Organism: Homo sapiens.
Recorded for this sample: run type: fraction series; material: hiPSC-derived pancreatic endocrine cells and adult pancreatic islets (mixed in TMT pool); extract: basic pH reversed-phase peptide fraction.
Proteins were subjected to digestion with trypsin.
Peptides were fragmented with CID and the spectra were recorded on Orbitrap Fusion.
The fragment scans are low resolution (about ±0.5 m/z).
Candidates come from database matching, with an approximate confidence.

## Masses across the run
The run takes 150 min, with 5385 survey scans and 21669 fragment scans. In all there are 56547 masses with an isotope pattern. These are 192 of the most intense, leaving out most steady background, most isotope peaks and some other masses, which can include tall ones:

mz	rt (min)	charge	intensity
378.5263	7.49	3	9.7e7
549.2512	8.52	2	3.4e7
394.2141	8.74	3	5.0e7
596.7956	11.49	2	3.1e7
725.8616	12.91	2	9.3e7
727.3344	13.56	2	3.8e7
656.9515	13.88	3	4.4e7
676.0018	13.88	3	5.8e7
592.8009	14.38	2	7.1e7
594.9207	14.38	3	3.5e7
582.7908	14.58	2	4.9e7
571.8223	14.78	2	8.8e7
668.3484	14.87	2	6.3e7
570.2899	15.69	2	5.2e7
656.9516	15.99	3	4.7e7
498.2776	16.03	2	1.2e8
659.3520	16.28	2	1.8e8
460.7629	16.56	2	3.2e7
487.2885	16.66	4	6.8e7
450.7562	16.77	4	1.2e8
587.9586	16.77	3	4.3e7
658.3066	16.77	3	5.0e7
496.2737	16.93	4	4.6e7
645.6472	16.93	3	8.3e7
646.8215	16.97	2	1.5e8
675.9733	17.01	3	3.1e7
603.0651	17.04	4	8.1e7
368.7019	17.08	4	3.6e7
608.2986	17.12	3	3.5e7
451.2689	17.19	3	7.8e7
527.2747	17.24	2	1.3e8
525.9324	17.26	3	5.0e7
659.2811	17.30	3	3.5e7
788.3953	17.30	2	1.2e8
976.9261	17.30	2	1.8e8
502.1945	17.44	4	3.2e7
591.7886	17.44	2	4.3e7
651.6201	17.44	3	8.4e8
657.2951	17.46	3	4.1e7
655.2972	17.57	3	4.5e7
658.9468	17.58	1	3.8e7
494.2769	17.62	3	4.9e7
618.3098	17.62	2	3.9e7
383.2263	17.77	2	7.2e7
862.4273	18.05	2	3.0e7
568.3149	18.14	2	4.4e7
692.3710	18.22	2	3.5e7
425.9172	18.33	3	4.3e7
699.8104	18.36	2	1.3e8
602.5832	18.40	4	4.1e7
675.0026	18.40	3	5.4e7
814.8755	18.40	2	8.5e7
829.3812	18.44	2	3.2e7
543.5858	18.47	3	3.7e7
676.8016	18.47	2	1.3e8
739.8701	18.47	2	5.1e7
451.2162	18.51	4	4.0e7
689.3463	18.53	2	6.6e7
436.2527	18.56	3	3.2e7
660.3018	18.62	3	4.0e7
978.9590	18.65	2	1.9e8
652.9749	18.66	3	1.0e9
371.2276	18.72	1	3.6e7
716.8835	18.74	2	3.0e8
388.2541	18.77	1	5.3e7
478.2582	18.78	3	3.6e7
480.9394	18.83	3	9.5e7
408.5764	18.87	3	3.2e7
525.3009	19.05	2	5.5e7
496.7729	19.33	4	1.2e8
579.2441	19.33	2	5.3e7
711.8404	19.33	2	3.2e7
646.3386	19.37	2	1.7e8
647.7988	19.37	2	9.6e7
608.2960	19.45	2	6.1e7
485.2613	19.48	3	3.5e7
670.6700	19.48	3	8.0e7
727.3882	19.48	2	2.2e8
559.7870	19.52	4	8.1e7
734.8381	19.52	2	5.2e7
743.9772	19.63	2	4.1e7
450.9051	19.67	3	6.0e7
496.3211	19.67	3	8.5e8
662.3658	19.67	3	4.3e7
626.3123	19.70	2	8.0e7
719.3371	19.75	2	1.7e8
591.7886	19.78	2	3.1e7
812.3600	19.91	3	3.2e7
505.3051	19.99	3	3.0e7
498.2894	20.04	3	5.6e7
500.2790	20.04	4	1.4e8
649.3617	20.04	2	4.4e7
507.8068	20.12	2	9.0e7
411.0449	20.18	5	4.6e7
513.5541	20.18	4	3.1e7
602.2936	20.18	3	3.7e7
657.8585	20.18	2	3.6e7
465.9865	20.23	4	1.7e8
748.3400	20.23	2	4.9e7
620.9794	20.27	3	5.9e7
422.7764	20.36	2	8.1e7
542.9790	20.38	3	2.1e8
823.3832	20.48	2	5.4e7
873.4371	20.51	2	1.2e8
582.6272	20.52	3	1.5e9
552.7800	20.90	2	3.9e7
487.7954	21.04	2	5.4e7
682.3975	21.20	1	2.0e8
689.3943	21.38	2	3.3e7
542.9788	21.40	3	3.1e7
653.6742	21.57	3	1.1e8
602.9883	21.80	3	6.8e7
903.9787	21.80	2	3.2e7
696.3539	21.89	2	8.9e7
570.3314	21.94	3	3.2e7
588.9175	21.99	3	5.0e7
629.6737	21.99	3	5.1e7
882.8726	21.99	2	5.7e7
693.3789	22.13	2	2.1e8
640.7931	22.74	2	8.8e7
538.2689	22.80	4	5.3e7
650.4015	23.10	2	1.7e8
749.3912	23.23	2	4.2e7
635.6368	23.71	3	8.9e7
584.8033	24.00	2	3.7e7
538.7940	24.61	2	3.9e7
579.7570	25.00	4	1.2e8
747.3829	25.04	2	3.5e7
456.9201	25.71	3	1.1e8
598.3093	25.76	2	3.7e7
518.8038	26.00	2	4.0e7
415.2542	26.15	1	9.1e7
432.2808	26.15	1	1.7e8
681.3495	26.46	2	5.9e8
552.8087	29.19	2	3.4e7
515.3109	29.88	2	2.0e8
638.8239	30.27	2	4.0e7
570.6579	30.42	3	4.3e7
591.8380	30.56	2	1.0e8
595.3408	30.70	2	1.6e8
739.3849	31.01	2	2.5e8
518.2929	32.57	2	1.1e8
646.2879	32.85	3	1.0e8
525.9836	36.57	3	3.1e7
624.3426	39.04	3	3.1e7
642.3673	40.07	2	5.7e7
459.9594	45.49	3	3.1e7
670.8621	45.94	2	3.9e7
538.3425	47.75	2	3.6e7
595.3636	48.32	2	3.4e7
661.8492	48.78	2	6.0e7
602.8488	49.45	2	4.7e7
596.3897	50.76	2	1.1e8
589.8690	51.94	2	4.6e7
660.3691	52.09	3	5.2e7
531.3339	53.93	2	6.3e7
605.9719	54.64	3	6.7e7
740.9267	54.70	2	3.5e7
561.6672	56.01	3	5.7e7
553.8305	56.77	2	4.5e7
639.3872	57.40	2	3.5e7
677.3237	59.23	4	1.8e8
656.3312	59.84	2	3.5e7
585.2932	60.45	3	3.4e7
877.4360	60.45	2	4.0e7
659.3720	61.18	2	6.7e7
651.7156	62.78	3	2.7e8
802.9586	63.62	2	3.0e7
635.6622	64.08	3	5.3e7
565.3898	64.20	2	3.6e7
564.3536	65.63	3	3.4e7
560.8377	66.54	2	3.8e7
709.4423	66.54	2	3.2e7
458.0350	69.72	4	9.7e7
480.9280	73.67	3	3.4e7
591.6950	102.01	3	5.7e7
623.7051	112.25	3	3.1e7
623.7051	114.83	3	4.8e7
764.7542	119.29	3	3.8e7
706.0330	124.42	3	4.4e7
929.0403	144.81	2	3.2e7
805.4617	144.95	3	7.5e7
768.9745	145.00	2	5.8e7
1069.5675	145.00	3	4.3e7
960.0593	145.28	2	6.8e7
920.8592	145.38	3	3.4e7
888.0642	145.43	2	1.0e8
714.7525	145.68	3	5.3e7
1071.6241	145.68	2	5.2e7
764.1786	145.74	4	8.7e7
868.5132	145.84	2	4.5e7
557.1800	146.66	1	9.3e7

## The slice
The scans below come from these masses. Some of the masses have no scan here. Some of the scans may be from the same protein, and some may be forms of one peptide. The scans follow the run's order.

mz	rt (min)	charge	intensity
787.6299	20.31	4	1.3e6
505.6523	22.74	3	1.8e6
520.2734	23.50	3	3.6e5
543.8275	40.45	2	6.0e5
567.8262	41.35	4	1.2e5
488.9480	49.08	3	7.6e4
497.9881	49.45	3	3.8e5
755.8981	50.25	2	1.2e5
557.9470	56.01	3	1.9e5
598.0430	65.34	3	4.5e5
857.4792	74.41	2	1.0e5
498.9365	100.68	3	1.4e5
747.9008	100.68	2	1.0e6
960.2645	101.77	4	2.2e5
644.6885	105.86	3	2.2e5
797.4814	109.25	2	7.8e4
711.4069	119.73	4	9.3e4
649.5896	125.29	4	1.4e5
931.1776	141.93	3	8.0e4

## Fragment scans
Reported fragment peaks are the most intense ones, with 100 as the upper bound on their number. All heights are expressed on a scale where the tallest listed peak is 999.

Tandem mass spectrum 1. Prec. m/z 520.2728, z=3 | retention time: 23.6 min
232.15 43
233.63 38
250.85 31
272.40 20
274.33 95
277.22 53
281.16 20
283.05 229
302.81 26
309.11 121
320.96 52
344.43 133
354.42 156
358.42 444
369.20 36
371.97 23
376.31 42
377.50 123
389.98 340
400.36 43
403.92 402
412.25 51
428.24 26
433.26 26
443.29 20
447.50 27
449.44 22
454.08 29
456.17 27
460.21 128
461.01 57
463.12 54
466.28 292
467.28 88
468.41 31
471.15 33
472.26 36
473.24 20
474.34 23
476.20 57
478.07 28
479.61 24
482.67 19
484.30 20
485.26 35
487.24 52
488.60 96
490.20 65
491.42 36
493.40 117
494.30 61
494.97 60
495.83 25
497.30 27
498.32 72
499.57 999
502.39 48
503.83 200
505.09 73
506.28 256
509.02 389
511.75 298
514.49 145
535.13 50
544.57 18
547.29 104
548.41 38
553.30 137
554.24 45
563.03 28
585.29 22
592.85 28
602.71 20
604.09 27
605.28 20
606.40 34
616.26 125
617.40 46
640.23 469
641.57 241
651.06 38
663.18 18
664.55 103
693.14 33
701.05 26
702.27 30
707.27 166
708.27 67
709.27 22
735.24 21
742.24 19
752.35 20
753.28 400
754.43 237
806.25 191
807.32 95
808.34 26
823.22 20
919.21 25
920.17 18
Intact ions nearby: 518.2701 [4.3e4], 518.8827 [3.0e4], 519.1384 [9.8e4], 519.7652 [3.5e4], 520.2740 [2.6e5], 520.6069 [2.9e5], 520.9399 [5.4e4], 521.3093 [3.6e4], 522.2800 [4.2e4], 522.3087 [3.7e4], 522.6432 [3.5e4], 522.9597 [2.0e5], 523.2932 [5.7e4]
Peak labels: 232.15: y2 +GR; 369.20: y3 +H; 466.28: y4 +P; 553.30: y5 +S; 640.23: y6 +S; 753.28: y7 +L; 377.50: y7²⁺; 616.26: y11²⁺; 274.33: b3²⁺ +[TMT6plex]-VAM[Oxidation]; 707.27: b4 +C[Carbamidomethyl]; 806.25: b5 +V; 403.92: b5²⁺; 460.21: b6²⁺ +L; 503.83: b7²⁺ +S; 664.55: b10²⁺ +SPH; 547.29: b3 or b8²⁺; 514.49: precursor-H2O³⁺; 467.28: y4 isotope; 554.24: y5 isotope; 708.27: b4 isotope; 754.43: y7 isotope; 807.32: b5 isotope
Candidate: [TMT6plex]-VAM[Oxidation]C[Carbamidomethyl]VLSSPHGR (0.99)

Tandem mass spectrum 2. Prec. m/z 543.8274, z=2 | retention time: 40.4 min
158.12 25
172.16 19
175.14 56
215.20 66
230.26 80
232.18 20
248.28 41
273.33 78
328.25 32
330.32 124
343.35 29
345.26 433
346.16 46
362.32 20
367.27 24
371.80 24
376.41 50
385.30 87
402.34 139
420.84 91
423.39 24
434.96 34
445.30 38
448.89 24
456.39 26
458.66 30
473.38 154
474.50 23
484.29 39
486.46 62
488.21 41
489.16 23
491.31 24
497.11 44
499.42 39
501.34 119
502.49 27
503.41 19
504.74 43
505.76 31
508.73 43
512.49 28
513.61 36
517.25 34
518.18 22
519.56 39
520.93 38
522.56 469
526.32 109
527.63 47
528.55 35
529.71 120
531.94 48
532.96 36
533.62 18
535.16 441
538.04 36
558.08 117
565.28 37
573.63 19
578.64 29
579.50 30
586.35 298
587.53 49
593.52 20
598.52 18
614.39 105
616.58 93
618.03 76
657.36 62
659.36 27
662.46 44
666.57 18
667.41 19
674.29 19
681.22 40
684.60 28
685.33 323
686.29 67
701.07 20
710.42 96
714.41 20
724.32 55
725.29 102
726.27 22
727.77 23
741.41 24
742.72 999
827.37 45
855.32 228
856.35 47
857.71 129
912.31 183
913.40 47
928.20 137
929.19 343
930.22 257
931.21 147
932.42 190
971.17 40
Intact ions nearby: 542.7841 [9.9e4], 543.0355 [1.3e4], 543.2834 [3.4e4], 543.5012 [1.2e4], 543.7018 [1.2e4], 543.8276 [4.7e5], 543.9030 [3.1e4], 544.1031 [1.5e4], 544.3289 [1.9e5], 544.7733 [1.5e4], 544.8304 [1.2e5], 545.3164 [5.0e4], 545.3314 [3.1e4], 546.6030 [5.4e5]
Peak labels: 175.14: y1 +R; 232.18: y2 +G; 402.34: y4 +GL; 501.34: y5 +V; 614.39: y6 +L; 742.72: y7 +Q; 473.38: b2 +[TMT6plex]-DQ; 586.35: b3 +L; 685.33: b4 +V; 855.32: b6 +GL; 158.12: y1-NH3; 328.25: y3-NH3; 385.30: y4-NH3; 484.29: y5-NH3; 456.39: b2-NH3; 667.41: b4-H2O; 445.30: a2; 345.26: y3 or b1; 725.29: b5-NH3 or y7-NH3; 535.16: precursor-H2O²⁺; 474.50: b2 isotope; 502.49: y5 isotope; 587.53: b3 isotope; 686.29: b4 isotope; 856.35: b6 isotope
Candidate: [TMT6plex]-DQLVGLGR (0.99)

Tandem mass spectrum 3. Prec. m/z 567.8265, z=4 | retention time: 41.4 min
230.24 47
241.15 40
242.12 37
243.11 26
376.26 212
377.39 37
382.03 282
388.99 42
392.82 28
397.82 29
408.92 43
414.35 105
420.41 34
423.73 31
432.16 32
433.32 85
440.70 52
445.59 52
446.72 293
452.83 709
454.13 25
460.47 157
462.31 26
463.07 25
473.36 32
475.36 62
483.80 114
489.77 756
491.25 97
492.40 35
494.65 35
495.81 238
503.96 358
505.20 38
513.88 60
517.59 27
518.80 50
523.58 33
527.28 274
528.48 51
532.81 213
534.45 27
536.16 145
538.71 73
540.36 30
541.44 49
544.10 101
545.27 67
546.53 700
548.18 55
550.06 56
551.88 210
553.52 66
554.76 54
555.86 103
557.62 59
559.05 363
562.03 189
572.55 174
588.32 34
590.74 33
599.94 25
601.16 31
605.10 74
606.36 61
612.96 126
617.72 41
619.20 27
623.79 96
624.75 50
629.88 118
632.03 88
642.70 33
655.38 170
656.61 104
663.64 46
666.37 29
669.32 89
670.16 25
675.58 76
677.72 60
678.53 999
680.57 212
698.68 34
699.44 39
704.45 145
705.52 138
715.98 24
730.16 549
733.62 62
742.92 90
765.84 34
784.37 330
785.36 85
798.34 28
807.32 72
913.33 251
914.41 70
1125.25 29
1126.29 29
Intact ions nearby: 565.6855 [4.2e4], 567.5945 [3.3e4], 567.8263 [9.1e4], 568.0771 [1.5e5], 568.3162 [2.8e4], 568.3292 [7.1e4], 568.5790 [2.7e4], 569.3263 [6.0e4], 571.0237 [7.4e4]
Peak labels: 376.26: y1 +K[TMT6plex]; 433.32: y2 +G; 460.47: y4²⁺ +K[TMT6plex]E; 503.96: y5²⁺ +S; 572.55: y6²⁺ +H; 629.88: y7²⁺ +D; 678.53: y8²⁺ +P; 452.83: y8³⁺; 742.92: y9²⁺ +E; 495.81: y9³⁺; 807.32: y10²⁺ +E; 527.28: b3 +[TMT6plex]-LAL; 655.38: b4 +Q; 784.37: b5 +E; 913.33: b6 +E; 632.03: b9²⁺ +PDH; 669.32: y8-H2O²⁺; 414.35: b2 or y7-H2O³⁺; 377.39: y1 isotope; 785.36: b5 isotope; 914.41: b6 isotope
Candidate: [TMT6plex]-LALQEEPDHSK[TMT6plex]EGK[TMT6plex] (0.99)

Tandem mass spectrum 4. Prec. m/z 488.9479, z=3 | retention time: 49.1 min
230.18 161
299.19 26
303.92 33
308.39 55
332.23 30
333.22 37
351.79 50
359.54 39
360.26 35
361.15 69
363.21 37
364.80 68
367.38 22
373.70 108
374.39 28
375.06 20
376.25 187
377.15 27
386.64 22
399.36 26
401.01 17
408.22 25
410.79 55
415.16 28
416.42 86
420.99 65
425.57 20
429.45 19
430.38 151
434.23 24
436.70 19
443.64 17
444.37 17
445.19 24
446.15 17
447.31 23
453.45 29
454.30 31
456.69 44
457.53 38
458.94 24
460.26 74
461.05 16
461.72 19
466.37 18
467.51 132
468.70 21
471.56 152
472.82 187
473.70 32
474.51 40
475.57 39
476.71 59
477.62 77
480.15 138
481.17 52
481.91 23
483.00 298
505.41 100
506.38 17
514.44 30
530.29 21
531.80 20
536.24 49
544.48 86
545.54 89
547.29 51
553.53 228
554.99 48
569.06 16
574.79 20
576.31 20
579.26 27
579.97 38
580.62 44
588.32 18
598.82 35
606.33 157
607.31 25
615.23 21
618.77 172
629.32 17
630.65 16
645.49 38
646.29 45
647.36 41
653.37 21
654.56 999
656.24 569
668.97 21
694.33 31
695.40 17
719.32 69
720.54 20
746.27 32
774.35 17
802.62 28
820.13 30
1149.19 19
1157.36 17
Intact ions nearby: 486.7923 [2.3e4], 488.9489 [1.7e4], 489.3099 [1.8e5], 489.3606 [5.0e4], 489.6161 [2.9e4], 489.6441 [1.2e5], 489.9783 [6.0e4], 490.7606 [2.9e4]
Peak labels: 376.25: y1 +K[TMT6plex]; 505.41: y2 +E; 606.33: y3 +T; 719.32: y4 +I; 360.26: y4²⁺; 615.23: b3 +[TMT6plex]-FHT; 746.27: b4 +M; 373.70: b4²⁺; 430.38: b5²⁺ +I; 545.54: b7²⁺ +TE; 467.51: y6-H2O²⁺; 483.00: precursor-H2O³⁺; 506.38: y2 isotope; 607.31: y3 isotope
Candidate: [TMT6plex]-FHTMITEK[TMT6plex] (0.99)

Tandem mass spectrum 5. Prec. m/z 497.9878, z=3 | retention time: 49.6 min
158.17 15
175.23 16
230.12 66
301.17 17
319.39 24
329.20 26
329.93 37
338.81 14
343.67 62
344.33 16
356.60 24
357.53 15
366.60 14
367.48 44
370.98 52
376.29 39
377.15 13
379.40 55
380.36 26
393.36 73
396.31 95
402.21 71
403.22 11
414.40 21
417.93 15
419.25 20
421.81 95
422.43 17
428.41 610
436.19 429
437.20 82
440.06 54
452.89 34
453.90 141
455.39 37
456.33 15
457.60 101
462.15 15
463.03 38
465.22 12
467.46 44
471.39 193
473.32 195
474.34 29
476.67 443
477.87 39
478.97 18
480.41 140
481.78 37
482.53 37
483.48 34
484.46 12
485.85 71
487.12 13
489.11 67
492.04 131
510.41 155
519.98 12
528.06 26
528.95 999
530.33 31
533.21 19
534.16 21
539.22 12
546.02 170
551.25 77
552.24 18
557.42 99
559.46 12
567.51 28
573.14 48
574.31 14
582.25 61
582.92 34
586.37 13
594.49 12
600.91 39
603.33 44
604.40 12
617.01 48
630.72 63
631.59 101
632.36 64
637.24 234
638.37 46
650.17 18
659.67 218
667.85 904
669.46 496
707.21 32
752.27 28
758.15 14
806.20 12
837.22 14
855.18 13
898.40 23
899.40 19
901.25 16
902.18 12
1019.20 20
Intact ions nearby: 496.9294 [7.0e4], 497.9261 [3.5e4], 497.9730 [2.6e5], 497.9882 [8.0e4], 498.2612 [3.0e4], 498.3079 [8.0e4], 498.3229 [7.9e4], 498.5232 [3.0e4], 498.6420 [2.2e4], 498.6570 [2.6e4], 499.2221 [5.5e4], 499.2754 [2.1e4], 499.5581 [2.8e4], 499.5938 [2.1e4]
Peak labels: 376.29: y1 +K[TMT6plex]; 473.32: y2 +P; 367.48: y4²⁺ +FI; 546.02: y5²⁺ +K[TMT6plex]; 402.21: b2 +[TMT6plex]-GD; 453.90: b4²⁺ +K[TMT6plex]F; 510.41: b5²⁺ +I; 492.04: precursor-H2O³⁺; 377.15: y1 isotope; 403.22: b2 isotope; 474.34: y2 isotope
Candidate: [TMT6plex]-GDK[TMT6plex]FIPK[TMT6plex] (0.90)

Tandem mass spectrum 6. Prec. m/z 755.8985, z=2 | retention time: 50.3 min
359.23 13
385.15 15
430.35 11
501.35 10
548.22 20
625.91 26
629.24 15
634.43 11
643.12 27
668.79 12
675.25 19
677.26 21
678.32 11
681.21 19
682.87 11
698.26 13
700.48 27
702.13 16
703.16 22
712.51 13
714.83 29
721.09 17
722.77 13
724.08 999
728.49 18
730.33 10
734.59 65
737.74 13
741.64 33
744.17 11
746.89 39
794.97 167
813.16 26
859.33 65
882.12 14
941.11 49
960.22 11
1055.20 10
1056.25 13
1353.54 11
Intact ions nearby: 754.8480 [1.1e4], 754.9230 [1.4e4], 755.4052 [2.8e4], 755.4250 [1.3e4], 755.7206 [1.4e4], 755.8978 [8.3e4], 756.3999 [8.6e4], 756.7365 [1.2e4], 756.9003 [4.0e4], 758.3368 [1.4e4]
Peak labels: 700.48: b5; 813.16: b6 +I; 746.89: precursor-H2O²⁺
Candidate: [TMT6plex]-EAAQAIFASM[Oxidation]AR (0.90)

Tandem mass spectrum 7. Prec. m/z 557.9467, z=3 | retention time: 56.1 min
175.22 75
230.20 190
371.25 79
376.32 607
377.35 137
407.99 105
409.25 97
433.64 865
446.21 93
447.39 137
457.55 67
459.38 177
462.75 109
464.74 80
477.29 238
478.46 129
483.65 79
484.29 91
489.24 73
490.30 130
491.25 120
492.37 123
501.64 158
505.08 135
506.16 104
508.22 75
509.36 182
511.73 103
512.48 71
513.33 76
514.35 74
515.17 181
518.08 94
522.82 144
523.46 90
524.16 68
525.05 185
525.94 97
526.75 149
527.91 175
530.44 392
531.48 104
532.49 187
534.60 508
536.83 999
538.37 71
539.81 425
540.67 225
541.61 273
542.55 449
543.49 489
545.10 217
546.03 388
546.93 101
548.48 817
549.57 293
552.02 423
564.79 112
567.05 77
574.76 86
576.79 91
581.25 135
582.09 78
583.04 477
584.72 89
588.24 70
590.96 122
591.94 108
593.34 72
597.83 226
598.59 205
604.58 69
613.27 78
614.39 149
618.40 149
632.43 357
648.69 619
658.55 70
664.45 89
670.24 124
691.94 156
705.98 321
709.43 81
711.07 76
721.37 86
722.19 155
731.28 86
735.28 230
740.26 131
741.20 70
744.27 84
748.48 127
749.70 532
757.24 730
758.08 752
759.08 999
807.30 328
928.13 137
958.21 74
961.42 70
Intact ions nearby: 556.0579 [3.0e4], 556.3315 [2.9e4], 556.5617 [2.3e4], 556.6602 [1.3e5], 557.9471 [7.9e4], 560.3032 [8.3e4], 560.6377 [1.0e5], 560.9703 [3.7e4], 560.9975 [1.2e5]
Peak labels: no assignments
Candidate: unassigned

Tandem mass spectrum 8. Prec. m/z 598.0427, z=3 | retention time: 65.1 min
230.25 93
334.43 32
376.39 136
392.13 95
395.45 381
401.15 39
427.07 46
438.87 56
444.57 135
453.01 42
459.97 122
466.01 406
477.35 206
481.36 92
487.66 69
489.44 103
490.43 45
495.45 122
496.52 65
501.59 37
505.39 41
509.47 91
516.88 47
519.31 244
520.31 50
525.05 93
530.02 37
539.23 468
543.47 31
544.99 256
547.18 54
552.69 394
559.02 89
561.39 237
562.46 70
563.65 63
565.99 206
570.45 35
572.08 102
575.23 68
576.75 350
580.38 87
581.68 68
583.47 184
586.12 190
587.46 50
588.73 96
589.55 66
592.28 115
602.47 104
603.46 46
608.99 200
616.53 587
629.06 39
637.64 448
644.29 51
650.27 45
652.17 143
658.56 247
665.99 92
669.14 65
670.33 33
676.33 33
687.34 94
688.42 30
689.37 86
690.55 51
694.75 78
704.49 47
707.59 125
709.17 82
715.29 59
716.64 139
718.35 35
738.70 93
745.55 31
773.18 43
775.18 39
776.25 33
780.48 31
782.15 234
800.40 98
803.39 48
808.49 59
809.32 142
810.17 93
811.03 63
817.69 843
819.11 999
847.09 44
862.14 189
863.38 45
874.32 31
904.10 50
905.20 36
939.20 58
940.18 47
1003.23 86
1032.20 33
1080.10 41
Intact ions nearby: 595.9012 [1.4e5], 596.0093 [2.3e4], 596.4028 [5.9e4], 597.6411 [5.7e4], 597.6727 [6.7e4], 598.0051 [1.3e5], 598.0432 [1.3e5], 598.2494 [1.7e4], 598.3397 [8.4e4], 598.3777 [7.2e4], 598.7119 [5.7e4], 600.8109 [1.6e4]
Peak labels: 376.39: y1 +K[TMT6plex]; 477.35: y2 +T; 576.75: y3 +V; 689.37: y4 +L; 637.64: y7²⁺ +K[TMT6plex]LN; 738.70: y9²⁺ +SD; 519.31: b3 +[TMT6plex]-SSD; 495.45: b5²⁺ +K[TMT6plex]L; 552.69: b6²⁺ +N; 608.99: b7²⁺ +L; 658.56: b8²⁺ +V; 709.17: b9²⁺ +T; 592.28: precursor-H2O³⁺; 520.31: b3 isotope
Candidate: [TMT6plex]-SSDK[TMT6plex]LNLVTK[TMT6plex] (0.99)

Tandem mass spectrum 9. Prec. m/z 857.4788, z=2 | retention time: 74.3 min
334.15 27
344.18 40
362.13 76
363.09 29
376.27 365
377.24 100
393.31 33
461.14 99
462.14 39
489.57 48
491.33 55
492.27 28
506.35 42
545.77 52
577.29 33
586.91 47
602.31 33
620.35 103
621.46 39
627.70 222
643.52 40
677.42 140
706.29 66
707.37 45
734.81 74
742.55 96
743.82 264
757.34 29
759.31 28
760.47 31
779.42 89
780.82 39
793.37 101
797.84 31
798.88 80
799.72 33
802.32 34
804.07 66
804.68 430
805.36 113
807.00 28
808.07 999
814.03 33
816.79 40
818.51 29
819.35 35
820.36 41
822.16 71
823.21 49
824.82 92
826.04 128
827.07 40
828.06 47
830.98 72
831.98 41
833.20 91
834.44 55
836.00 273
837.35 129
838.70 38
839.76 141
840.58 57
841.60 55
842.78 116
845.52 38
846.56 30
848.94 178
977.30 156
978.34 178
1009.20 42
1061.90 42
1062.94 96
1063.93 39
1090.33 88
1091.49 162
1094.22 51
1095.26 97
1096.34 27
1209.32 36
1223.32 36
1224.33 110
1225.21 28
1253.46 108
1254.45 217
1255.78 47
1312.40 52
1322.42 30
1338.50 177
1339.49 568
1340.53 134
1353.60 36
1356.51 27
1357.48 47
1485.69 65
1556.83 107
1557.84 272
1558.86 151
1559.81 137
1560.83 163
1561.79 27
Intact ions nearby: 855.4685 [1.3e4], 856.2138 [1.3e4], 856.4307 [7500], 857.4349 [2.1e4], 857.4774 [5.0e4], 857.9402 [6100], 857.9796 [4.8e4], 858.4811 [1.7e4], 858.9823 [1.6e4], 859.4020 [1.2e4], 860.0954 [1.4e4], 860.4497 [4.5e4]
Peak labels: no assignments
Candidate: no confident match

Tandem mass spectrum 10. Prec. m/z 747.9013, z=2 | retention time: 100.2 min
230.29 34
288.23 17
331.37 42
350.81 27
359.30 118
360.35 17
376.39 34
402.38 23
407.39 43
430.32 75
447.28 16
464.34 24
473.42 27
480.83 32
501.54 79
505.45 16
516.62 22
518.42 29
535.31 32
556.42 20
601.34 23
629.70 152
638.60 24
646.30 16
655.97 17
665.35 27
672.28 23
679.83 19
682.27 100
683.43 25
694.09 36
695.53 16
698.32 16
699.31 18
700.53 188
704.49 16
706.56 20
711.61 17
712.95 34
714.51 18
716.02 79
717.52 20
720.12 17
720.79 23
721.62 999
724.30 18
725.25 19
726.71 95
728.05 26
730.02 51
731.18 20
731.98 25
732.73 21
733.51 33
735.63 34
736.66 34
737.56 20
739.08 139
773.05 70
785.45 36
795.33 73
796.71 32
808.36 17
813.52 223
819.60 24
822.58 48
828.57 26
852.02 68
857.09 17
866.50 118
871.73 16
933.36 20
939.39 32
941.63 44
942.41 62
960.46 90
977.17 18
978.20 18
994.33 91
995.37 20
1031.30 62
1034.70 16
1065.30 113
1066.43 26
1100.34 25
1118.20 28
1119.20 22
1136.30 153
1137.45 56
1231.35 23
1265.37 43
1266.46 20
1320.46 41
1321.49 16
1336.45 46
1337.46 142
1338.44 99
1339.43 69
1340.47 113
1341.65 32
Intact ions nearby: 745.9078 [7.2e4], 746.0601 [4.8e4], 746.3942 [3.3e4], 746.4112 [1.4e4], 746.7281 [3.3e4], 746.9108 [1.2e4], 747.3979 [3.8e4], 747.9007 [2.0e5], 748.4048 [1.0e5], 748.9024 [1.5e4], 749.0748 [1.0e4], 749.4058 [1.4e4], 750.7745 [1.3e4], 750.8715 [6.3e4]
Peak labels: 464.34: y4; 535.31: y5 +A; 866.50: y8 +AIF; 994.33: y9 +Q; 1065.30: y10 +A; 1136.30: y11 +A; 359.30: b1 +[TMT6plex]-E; 430.32: b2 +A; 700.53: b5 +AQA; 813.52: b6 +I; 960.46: b7 +F; 665.35: y6-NH3; 402.38: a2; 473.42: a3; 601.34: a4; 672.28: a5; 682.27: y6 or b5-H2O; 739.08: precursor-H2O²⁺; 360.35: b1 isotope; 995.37: y9 isotope; 1066.43: y10 isotope; 1137.45: y11 isotope
Candidate: [TMT6plex]-EAAQAIFASMAR (0.99)

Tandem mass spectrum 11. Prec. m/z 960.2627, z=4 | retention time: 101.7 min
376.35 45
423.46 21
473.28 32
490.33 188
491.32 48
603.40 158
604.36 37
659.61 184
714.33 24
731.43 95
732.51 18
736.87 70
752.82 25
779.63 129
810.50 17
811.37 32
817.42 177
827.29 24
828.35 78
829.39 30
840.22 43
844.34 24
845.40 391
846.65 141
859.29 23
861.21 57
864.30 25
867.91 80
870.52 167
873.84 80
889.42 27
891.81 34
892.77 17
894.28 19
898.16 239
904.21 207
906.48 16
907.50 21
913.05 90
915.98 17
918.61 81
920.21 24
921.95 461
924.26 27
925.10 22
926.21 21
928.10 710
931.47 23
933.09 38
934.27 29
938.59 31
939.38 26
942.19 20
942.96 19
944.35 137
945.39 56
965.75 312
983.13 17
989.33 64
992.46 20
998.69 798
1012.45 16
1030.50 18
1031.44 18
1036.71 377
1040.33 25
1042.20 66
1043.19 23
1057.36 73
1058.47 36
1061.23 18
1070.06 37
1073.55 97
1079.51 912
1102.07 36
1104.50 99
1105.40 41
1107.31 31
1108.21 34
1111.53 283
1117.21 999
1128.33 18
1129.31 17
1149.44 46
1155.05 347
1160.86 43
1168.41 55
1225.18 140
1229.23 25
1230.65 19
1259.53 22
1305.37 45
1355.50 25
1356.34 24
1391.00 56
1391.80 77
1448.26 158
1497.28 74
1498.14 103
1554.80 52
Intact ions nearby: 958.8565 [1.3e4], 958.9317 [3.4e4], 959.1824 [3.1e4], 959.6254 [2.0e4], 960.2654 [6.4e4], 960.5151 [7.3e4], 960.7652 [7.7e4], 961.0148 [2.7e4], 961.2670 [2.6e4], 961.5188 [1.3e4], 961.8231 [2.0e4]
Peak labels: 376.35: y1 +K[TMT6plex]; 490.33: y2 +N; 603.40: y3 +L; 731.43: y4 +Q; 944.35: y6 +VN; 659.61: b5²⁺; 846.65: b9²⁺; 918.61: b11²⁺ +GS; 1104.50: b14²⁺ +QED; 779.63: b15³⁺ +Q; 1225.18: b16²⁺ +L; 870.52: b17³⁺ +C[Carbamidomethyl]; 904.21: b18³⁺ +T; 928.10: b19³⁺ +A; 965.75: b20³⁺ +L; 1079.51: b23³⁺ +VNQ; 1155.05: b25³⁺ +LN; 714.33: y4-NH3; 1111.53: y8-NH3; 817.42: a3; 845.40: y5 or b3; 998.69: y23³⁺ or b21³⁺; 1036.71: b22³⁺ or y16-H2O²⁺; 1117.21: b24³⁺ or y18²⁺; 491.32: y2 isotope; 604.36: y3 isotope; 732.51: y4 isotope; 945.39: y6 isotope
Candidate: [TMT6plex]-EK[TMT6plex]EK[TMT6plex]DGETSGSQEDQLC[Carbamidomethyl]TALVNQLNK[TMT6plex] (0.99)

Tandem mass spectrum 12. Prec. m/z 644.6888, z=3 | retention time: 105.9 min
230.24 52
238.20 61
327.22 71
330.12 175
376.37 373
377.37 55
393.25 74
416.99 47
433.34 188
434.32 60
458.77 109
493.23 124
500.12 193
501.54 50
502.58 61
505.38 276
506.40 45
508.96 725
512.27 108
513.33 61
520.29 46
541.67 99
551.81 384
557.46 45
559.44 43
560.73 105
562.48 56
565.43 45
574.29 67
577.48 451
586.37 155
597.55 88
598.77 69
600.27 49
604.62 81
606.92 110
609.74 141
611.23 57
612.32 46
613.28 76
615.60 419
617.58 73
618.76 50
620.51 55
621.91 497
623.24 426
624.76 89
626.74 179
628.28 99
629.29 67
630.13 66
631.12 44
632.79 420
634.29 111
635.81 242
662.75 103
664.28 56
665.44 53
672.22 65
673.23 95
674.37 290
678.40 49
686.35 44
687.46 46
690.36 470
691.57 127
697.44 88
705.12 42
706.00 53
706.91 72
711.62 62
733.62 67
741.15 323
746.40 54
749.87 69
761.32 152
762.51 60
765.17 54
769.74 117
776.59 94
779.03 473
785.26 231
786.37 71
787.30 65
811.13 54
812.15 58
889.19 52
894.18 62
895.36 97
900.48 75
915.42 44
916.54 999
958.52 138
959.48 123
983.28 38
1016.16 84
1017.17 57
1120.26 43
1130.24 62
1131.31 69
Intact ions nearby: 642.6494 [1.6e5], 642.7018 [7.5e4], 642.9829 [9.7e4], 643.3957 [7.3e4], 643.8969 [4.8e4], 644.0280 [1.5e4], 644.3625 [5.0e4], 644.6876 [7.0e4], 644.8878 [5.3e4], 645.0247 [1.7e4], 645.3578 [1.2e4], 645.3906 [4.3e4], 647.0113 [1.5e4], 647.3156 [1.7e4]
Peak labels: 376.37: y1 +K[TMT6plex]; 505.38: y2 +E; 690.36: y4 +GQ; 761.32: y5 +A; 508.96: y8²⁺ +PSA; 574.29: y9²⁺ +M; 916.54: b6; 586.37: b9²⁺ +PSA; 621.91: b10²⁺ +A; 779.03: b13²⁺ +GQE; 577.48: b9-H2O²⁺; 377.37: y1 isotope; 506.40: y2 isotope; 762.51: y5 isotope
Candidate: [TMT6plex]-ELEALMPSAAGQEK[TMT6plex] (0.99)

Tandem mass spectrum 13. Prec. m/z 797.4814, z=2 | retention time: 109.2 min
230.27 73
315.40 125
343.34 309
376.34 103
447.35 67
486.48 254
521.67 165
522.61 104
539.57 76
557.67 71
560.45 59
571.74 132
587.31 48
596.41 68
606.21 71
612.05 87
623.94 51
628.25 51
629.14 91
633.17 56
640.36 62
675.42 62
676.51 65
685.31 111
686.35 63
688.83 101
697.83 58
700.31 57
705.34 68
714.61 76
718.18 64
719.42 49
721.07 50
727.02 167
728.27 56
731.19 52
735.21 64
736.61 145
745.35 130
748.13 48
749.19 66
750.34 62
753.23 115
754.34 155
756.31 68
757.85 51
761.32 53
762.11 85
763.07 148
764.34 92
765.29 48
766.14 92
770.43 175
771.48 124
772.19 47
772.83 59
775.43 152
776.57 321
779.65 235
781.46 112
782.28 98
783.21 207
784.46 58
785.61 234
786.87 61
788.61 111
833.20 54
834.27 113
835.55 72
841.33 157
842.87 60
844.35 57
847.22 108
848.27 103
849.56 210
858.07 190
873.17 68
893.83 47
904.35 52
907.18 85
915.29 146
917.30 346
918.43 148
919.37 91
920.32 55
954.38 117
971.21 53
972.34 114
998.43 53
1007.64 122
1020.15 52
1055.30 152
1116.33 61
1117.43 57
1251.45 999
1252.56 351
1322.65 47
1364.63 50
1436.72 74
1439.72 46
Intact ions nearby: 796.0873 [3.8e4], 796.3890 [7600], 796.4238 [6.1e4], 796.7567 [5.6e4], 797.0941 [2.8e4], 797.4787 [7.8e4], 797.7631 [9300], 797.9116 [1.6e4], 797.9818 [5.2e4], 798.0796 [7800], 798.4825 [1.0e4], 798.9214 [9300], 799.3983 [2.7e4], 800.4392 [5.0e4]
Peak labels: 754.34: y8; 841.33: y9 +S; 954.38: y10 +L; 1251.45: y13 +PVT; 640.36: b4; 753.23: b5 +L; 998.43: b8 +SSA; 1322.65: b12; 735.21: b5-H2O; 343.34: y3 or b1; 1055.30: y11 or b9; 788.61: precursor-H2O²⁺; 1252.56: y13 isotope
Candidate: [TMT6plex]-LPVTLSSAGPVAPR (0.99)

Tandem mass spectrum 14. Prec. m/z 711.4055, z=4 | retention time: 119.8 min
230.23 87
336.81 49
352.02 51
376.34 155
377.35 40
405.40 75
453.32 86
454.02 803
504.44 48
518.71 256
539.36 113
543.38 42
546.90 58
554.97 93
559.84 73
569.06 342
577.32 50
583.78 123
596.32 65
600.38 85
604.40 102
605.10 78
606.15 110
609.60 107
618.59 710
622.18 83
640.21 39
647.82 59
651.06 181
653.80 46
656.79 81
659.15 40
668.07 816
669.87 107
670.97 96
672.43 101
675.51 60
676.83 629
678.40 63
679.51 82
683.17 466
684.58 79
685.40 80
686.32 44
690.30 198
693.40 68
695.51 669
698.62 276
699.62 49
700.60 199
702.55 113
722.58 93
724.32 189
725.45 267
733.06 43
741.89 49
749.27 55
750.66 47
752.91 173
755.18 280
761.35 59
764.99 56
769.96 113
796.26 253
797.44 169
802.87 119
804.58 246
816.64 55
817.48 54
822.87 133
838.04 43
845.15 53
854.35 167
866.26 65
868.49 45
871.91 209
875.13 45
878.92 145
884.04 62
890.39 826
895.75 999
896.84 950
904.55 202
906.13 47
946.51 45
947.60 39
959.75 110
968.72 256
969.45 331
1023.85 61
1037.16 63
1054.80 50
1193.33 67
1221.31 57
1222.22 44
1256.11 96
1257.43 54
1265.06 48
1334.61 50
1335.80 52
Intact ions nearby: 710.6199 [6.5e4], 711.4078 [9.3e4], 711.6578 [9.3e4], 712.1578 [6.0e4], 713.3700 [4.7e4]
Peak labels: 796.26: y6; 606.15: y8²⁺ +GK[TMT6plex]; 669.87: y9²⁺ +Q; 698.62: y10²⁺ +G; 755.18: y11²⁺ +I; 804.58: y12²⁺ +V; 854.35: y13²⁺ +V; 904.55: y14²⁺ +T; 969.45: y15²⁺ +E; 822.87: y18³⁺ +K[TMT6plex]GD; 454.02: b4²⁺; 569.06: b6²⁺ +ET; 618.59: b7²⁺ +V; 668.07: b8²⁺ +V; 724.32: b9²⁺ +I; 752.91: b10²⁺ +G; 683.17: b13³⁺ +QGK[TMT6plex]; 769.96: b15³⁺ +PY; 890.39: b18³⁺ +VFD; 895.75: y14-H2O²⁺; 797.44: y6 isotope
Candidate: [TMT6plex]-FK[TMT6plex]GDETVVIGQGK[TMT6plex]PYVFDR (0.99)

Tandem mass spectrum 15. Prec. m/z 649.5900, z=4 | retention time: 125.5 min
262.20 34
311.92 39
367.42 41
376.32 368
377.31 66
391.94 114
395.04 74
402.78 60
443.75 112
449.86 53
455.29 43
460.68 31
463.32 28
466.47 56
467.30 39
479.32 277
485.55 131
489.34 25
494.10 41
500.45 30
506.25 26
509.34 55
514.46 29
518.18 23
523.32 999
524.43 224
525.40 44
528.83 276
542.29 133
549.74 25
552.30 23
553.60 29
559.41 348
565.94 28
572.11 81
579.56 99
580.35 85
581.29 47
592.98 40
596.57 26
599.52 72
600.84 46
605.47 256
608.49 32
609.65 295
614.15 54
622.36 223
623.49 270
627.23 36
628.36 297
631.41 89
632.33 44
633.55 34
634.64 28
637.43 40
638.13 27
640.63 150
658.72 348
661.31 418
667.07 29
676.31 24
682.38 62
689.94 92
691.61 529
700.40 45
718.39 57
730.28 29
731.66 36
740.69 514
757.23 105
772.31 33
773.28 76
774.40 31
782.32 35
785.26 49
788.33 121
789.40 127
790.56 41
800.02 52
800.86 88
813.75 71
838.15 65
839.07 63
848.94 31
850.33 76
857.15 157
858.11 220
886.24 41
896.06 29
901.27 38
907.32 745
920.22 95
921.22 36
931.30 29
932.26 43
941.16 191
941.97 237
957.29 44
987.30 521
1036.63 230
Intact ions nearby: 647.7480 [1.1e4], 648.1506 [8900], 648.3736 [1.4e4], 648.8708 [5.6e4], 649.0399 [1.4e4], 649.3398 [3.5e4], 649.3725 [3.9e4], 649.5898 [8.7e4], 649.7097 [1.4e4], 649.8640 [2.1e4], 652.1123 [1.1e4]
Peak labels: 376.32: y1 +K[TMT6plex]; 523.32: y2 +F; 622.36: y3 +V; 391.94: y4²⁺ +C[Carbamidomethyl]; 757.23: y10²⁺; 455.29: b3 +[TMT6plex]-AGP; 623.49: b11²⁺; 907.32: b16²⁺; 987.30: b17²⁺ +C[Carbamidomethyl]; 1036.63: b18²⁺ +V; 542.29: a4 or b10²⁺; 377.31: y1 isotope; 524.43: y2 isotope
Candidate: [TMT6plex]-AGPDSAGIALYSHEDVC[Carbamidomethyl]VFK[TMT6plex] isolated at M+1 (0.99)

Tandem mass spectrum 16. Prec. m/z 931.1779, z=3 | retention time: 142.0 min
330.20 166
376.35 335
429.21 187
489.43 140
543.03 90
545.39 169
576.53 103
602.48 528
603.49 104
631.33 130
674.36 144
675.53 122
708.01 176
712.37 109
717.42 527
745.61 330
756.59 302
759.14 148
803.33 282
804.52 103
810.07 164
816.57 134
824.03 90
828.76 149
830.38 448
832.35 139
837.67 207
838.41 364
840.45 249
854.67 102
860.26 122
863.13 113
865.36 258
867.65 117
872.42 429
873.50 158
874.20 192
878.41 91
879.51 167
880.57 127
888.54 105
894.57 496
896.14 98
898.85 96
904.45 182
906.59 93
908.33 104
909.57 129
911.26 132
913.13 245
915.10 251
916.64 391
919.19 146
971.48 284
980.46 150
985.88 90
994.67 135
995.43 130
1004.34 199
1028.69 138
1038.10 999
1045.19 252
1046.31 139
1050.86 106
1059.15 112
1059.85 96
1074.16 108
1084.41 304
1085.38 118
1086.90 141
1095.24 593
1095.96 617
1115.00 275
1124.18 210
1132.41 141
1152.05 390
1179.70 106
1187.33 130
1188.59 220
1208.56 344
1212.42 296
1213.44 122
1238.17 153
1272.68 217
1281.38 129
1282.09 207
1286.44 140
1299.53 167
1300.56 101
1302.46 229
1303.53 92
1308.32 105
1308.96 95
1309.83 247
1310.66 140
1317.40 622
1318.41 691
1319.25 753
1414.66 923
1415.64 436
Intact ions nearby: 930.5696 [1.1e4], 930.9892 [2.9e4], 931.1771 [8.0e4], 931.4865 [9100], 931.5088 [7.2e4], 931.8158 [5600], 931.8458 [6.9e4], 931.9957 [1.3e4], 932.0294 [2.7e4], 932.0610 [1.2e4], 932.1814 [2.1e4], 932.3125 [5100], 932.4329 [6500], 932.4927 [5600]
Peak labels: 376.35: y1 +K[TMT6plex]; 489.43: y2 +I; 602.48: y3 +I; 717.42: y4 +D; 832.35: y5 +D; 745.61: y9²⁺; 810.07: y10²⁺ +E; 874.20: y11²⁺ +Q; 1059.85: y14²⁺ +EIE; 1124.18: y15²⁺ +E; 1188.59: y16²⁺ +E; 1238.17: y17²⁺ +V; 545.39: b3 +[TMT6plex]-SVE; 674.36: b4 +E; 803.33: b5 +E; 916.64: b6 +I; 830.38: b10²⁺; 894.57: b11²⁺ +Q; 980.46: b13²⁺ +AT; 1038.10: b14²⁺ +D; 1095.96: b15²⁺ +D; 1152.05: b16²⁺ +I; 1208.56: b17²⁺ +I; 603.49: y3 isotope; 804.52: b5 isotope
Candidate: [TMT6plex]-SVEEEIEQEK[TMT6plex]QATDDIIK[TMT6plex] (0.99)

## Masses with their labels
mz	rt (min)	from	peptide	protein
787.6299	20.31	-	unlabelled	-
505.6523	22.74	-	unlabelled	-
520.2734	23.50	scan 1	[TMT6plex]-VAM[Oxidation]C[Carbamidomethyl]VLSSPHGR	UBR4
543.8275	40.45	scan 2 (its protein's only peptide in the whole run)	[TMT6plex]-DQLVGLGR	ELP1 (rests on one peptide)
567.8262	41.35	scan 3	[TMT6plex]-LALQEEPDHSK[TMT6plex]EGK[TMT6plex]	KNTC1
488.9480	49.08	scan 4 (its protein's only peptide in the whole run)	[TMT6plex]-FHTMITEK[TMT6plex]	THAP12 (rests on one peptide)
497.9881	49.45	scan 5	[TMT6plex]-GDK[TMT6plex]FIPK[TMT6plex]	KIF5C
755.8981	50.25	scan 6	[TMT6plex]-EAAQAIFASM[Oxidation]AR	VANGL2
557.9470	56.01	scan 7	unlabelled	-
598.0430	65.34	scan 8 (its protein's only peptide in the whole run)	[TMT6plex]-SSDK[TMT6plex]LNLVTK[TMT6plex]	WDR20 (rests on one peptide)
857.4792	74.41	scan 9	unlabelled	-
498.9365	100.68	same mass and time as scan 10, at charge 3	[TMT6plex]-EAAQAIFASMAR	VANGL2
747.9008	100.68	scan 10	[TMT6plex]-EAAQAIFASMAR	VANGL2
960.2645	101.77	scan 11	[TMT6plex]-EK[TMT6plex]EK[TMT6plex]DGETSGSQEDQLC[Carbamidomethyl]TALVNQLNK[TMT6plex]	UBR4
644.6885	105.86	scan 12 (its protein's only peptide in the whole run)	[TMT6plex]-ELEALMPSAAGQEK[TMT6plex]	DHX8 (rests on one peptide)
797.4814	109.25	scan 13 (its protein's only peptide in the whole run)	[TMT6plex]-LPVTLSSAGPVAPR	PALD1 (rests on one peptide)
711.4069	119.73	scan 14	[TMT6plex]-FK[TMT6plex]GDETVVIGQGK[TMT6plex]PYVFDR	KIF5C
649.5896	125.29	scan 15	[TMT6plex]-AGPDSAGIALYSHEDVC[Carbamidomethyl]VFK[TMT6plex] isolated at M+1	CARM1
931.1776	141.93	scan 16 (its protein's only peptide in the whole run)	[TMT6plex]-SVEEEIEQEK[TMT6plex]QATDDIIK[TMT6plex]	IFT74 (rests on one peptide)

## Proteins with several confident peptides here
- Scans 1 and 11: 2 peptides of E3 ubiquitin-protein ligase UBR4 (UBR4, Q5T4S7). These scans cover residues 1897-1908 and 3376-3401 of its 5183 residues.
- Scans 5 and 14: 2 peptides of Kinesin heavy chain isoform 5C (KIF5C, O60282). These scans cover residues 26-51 of its 957 residues.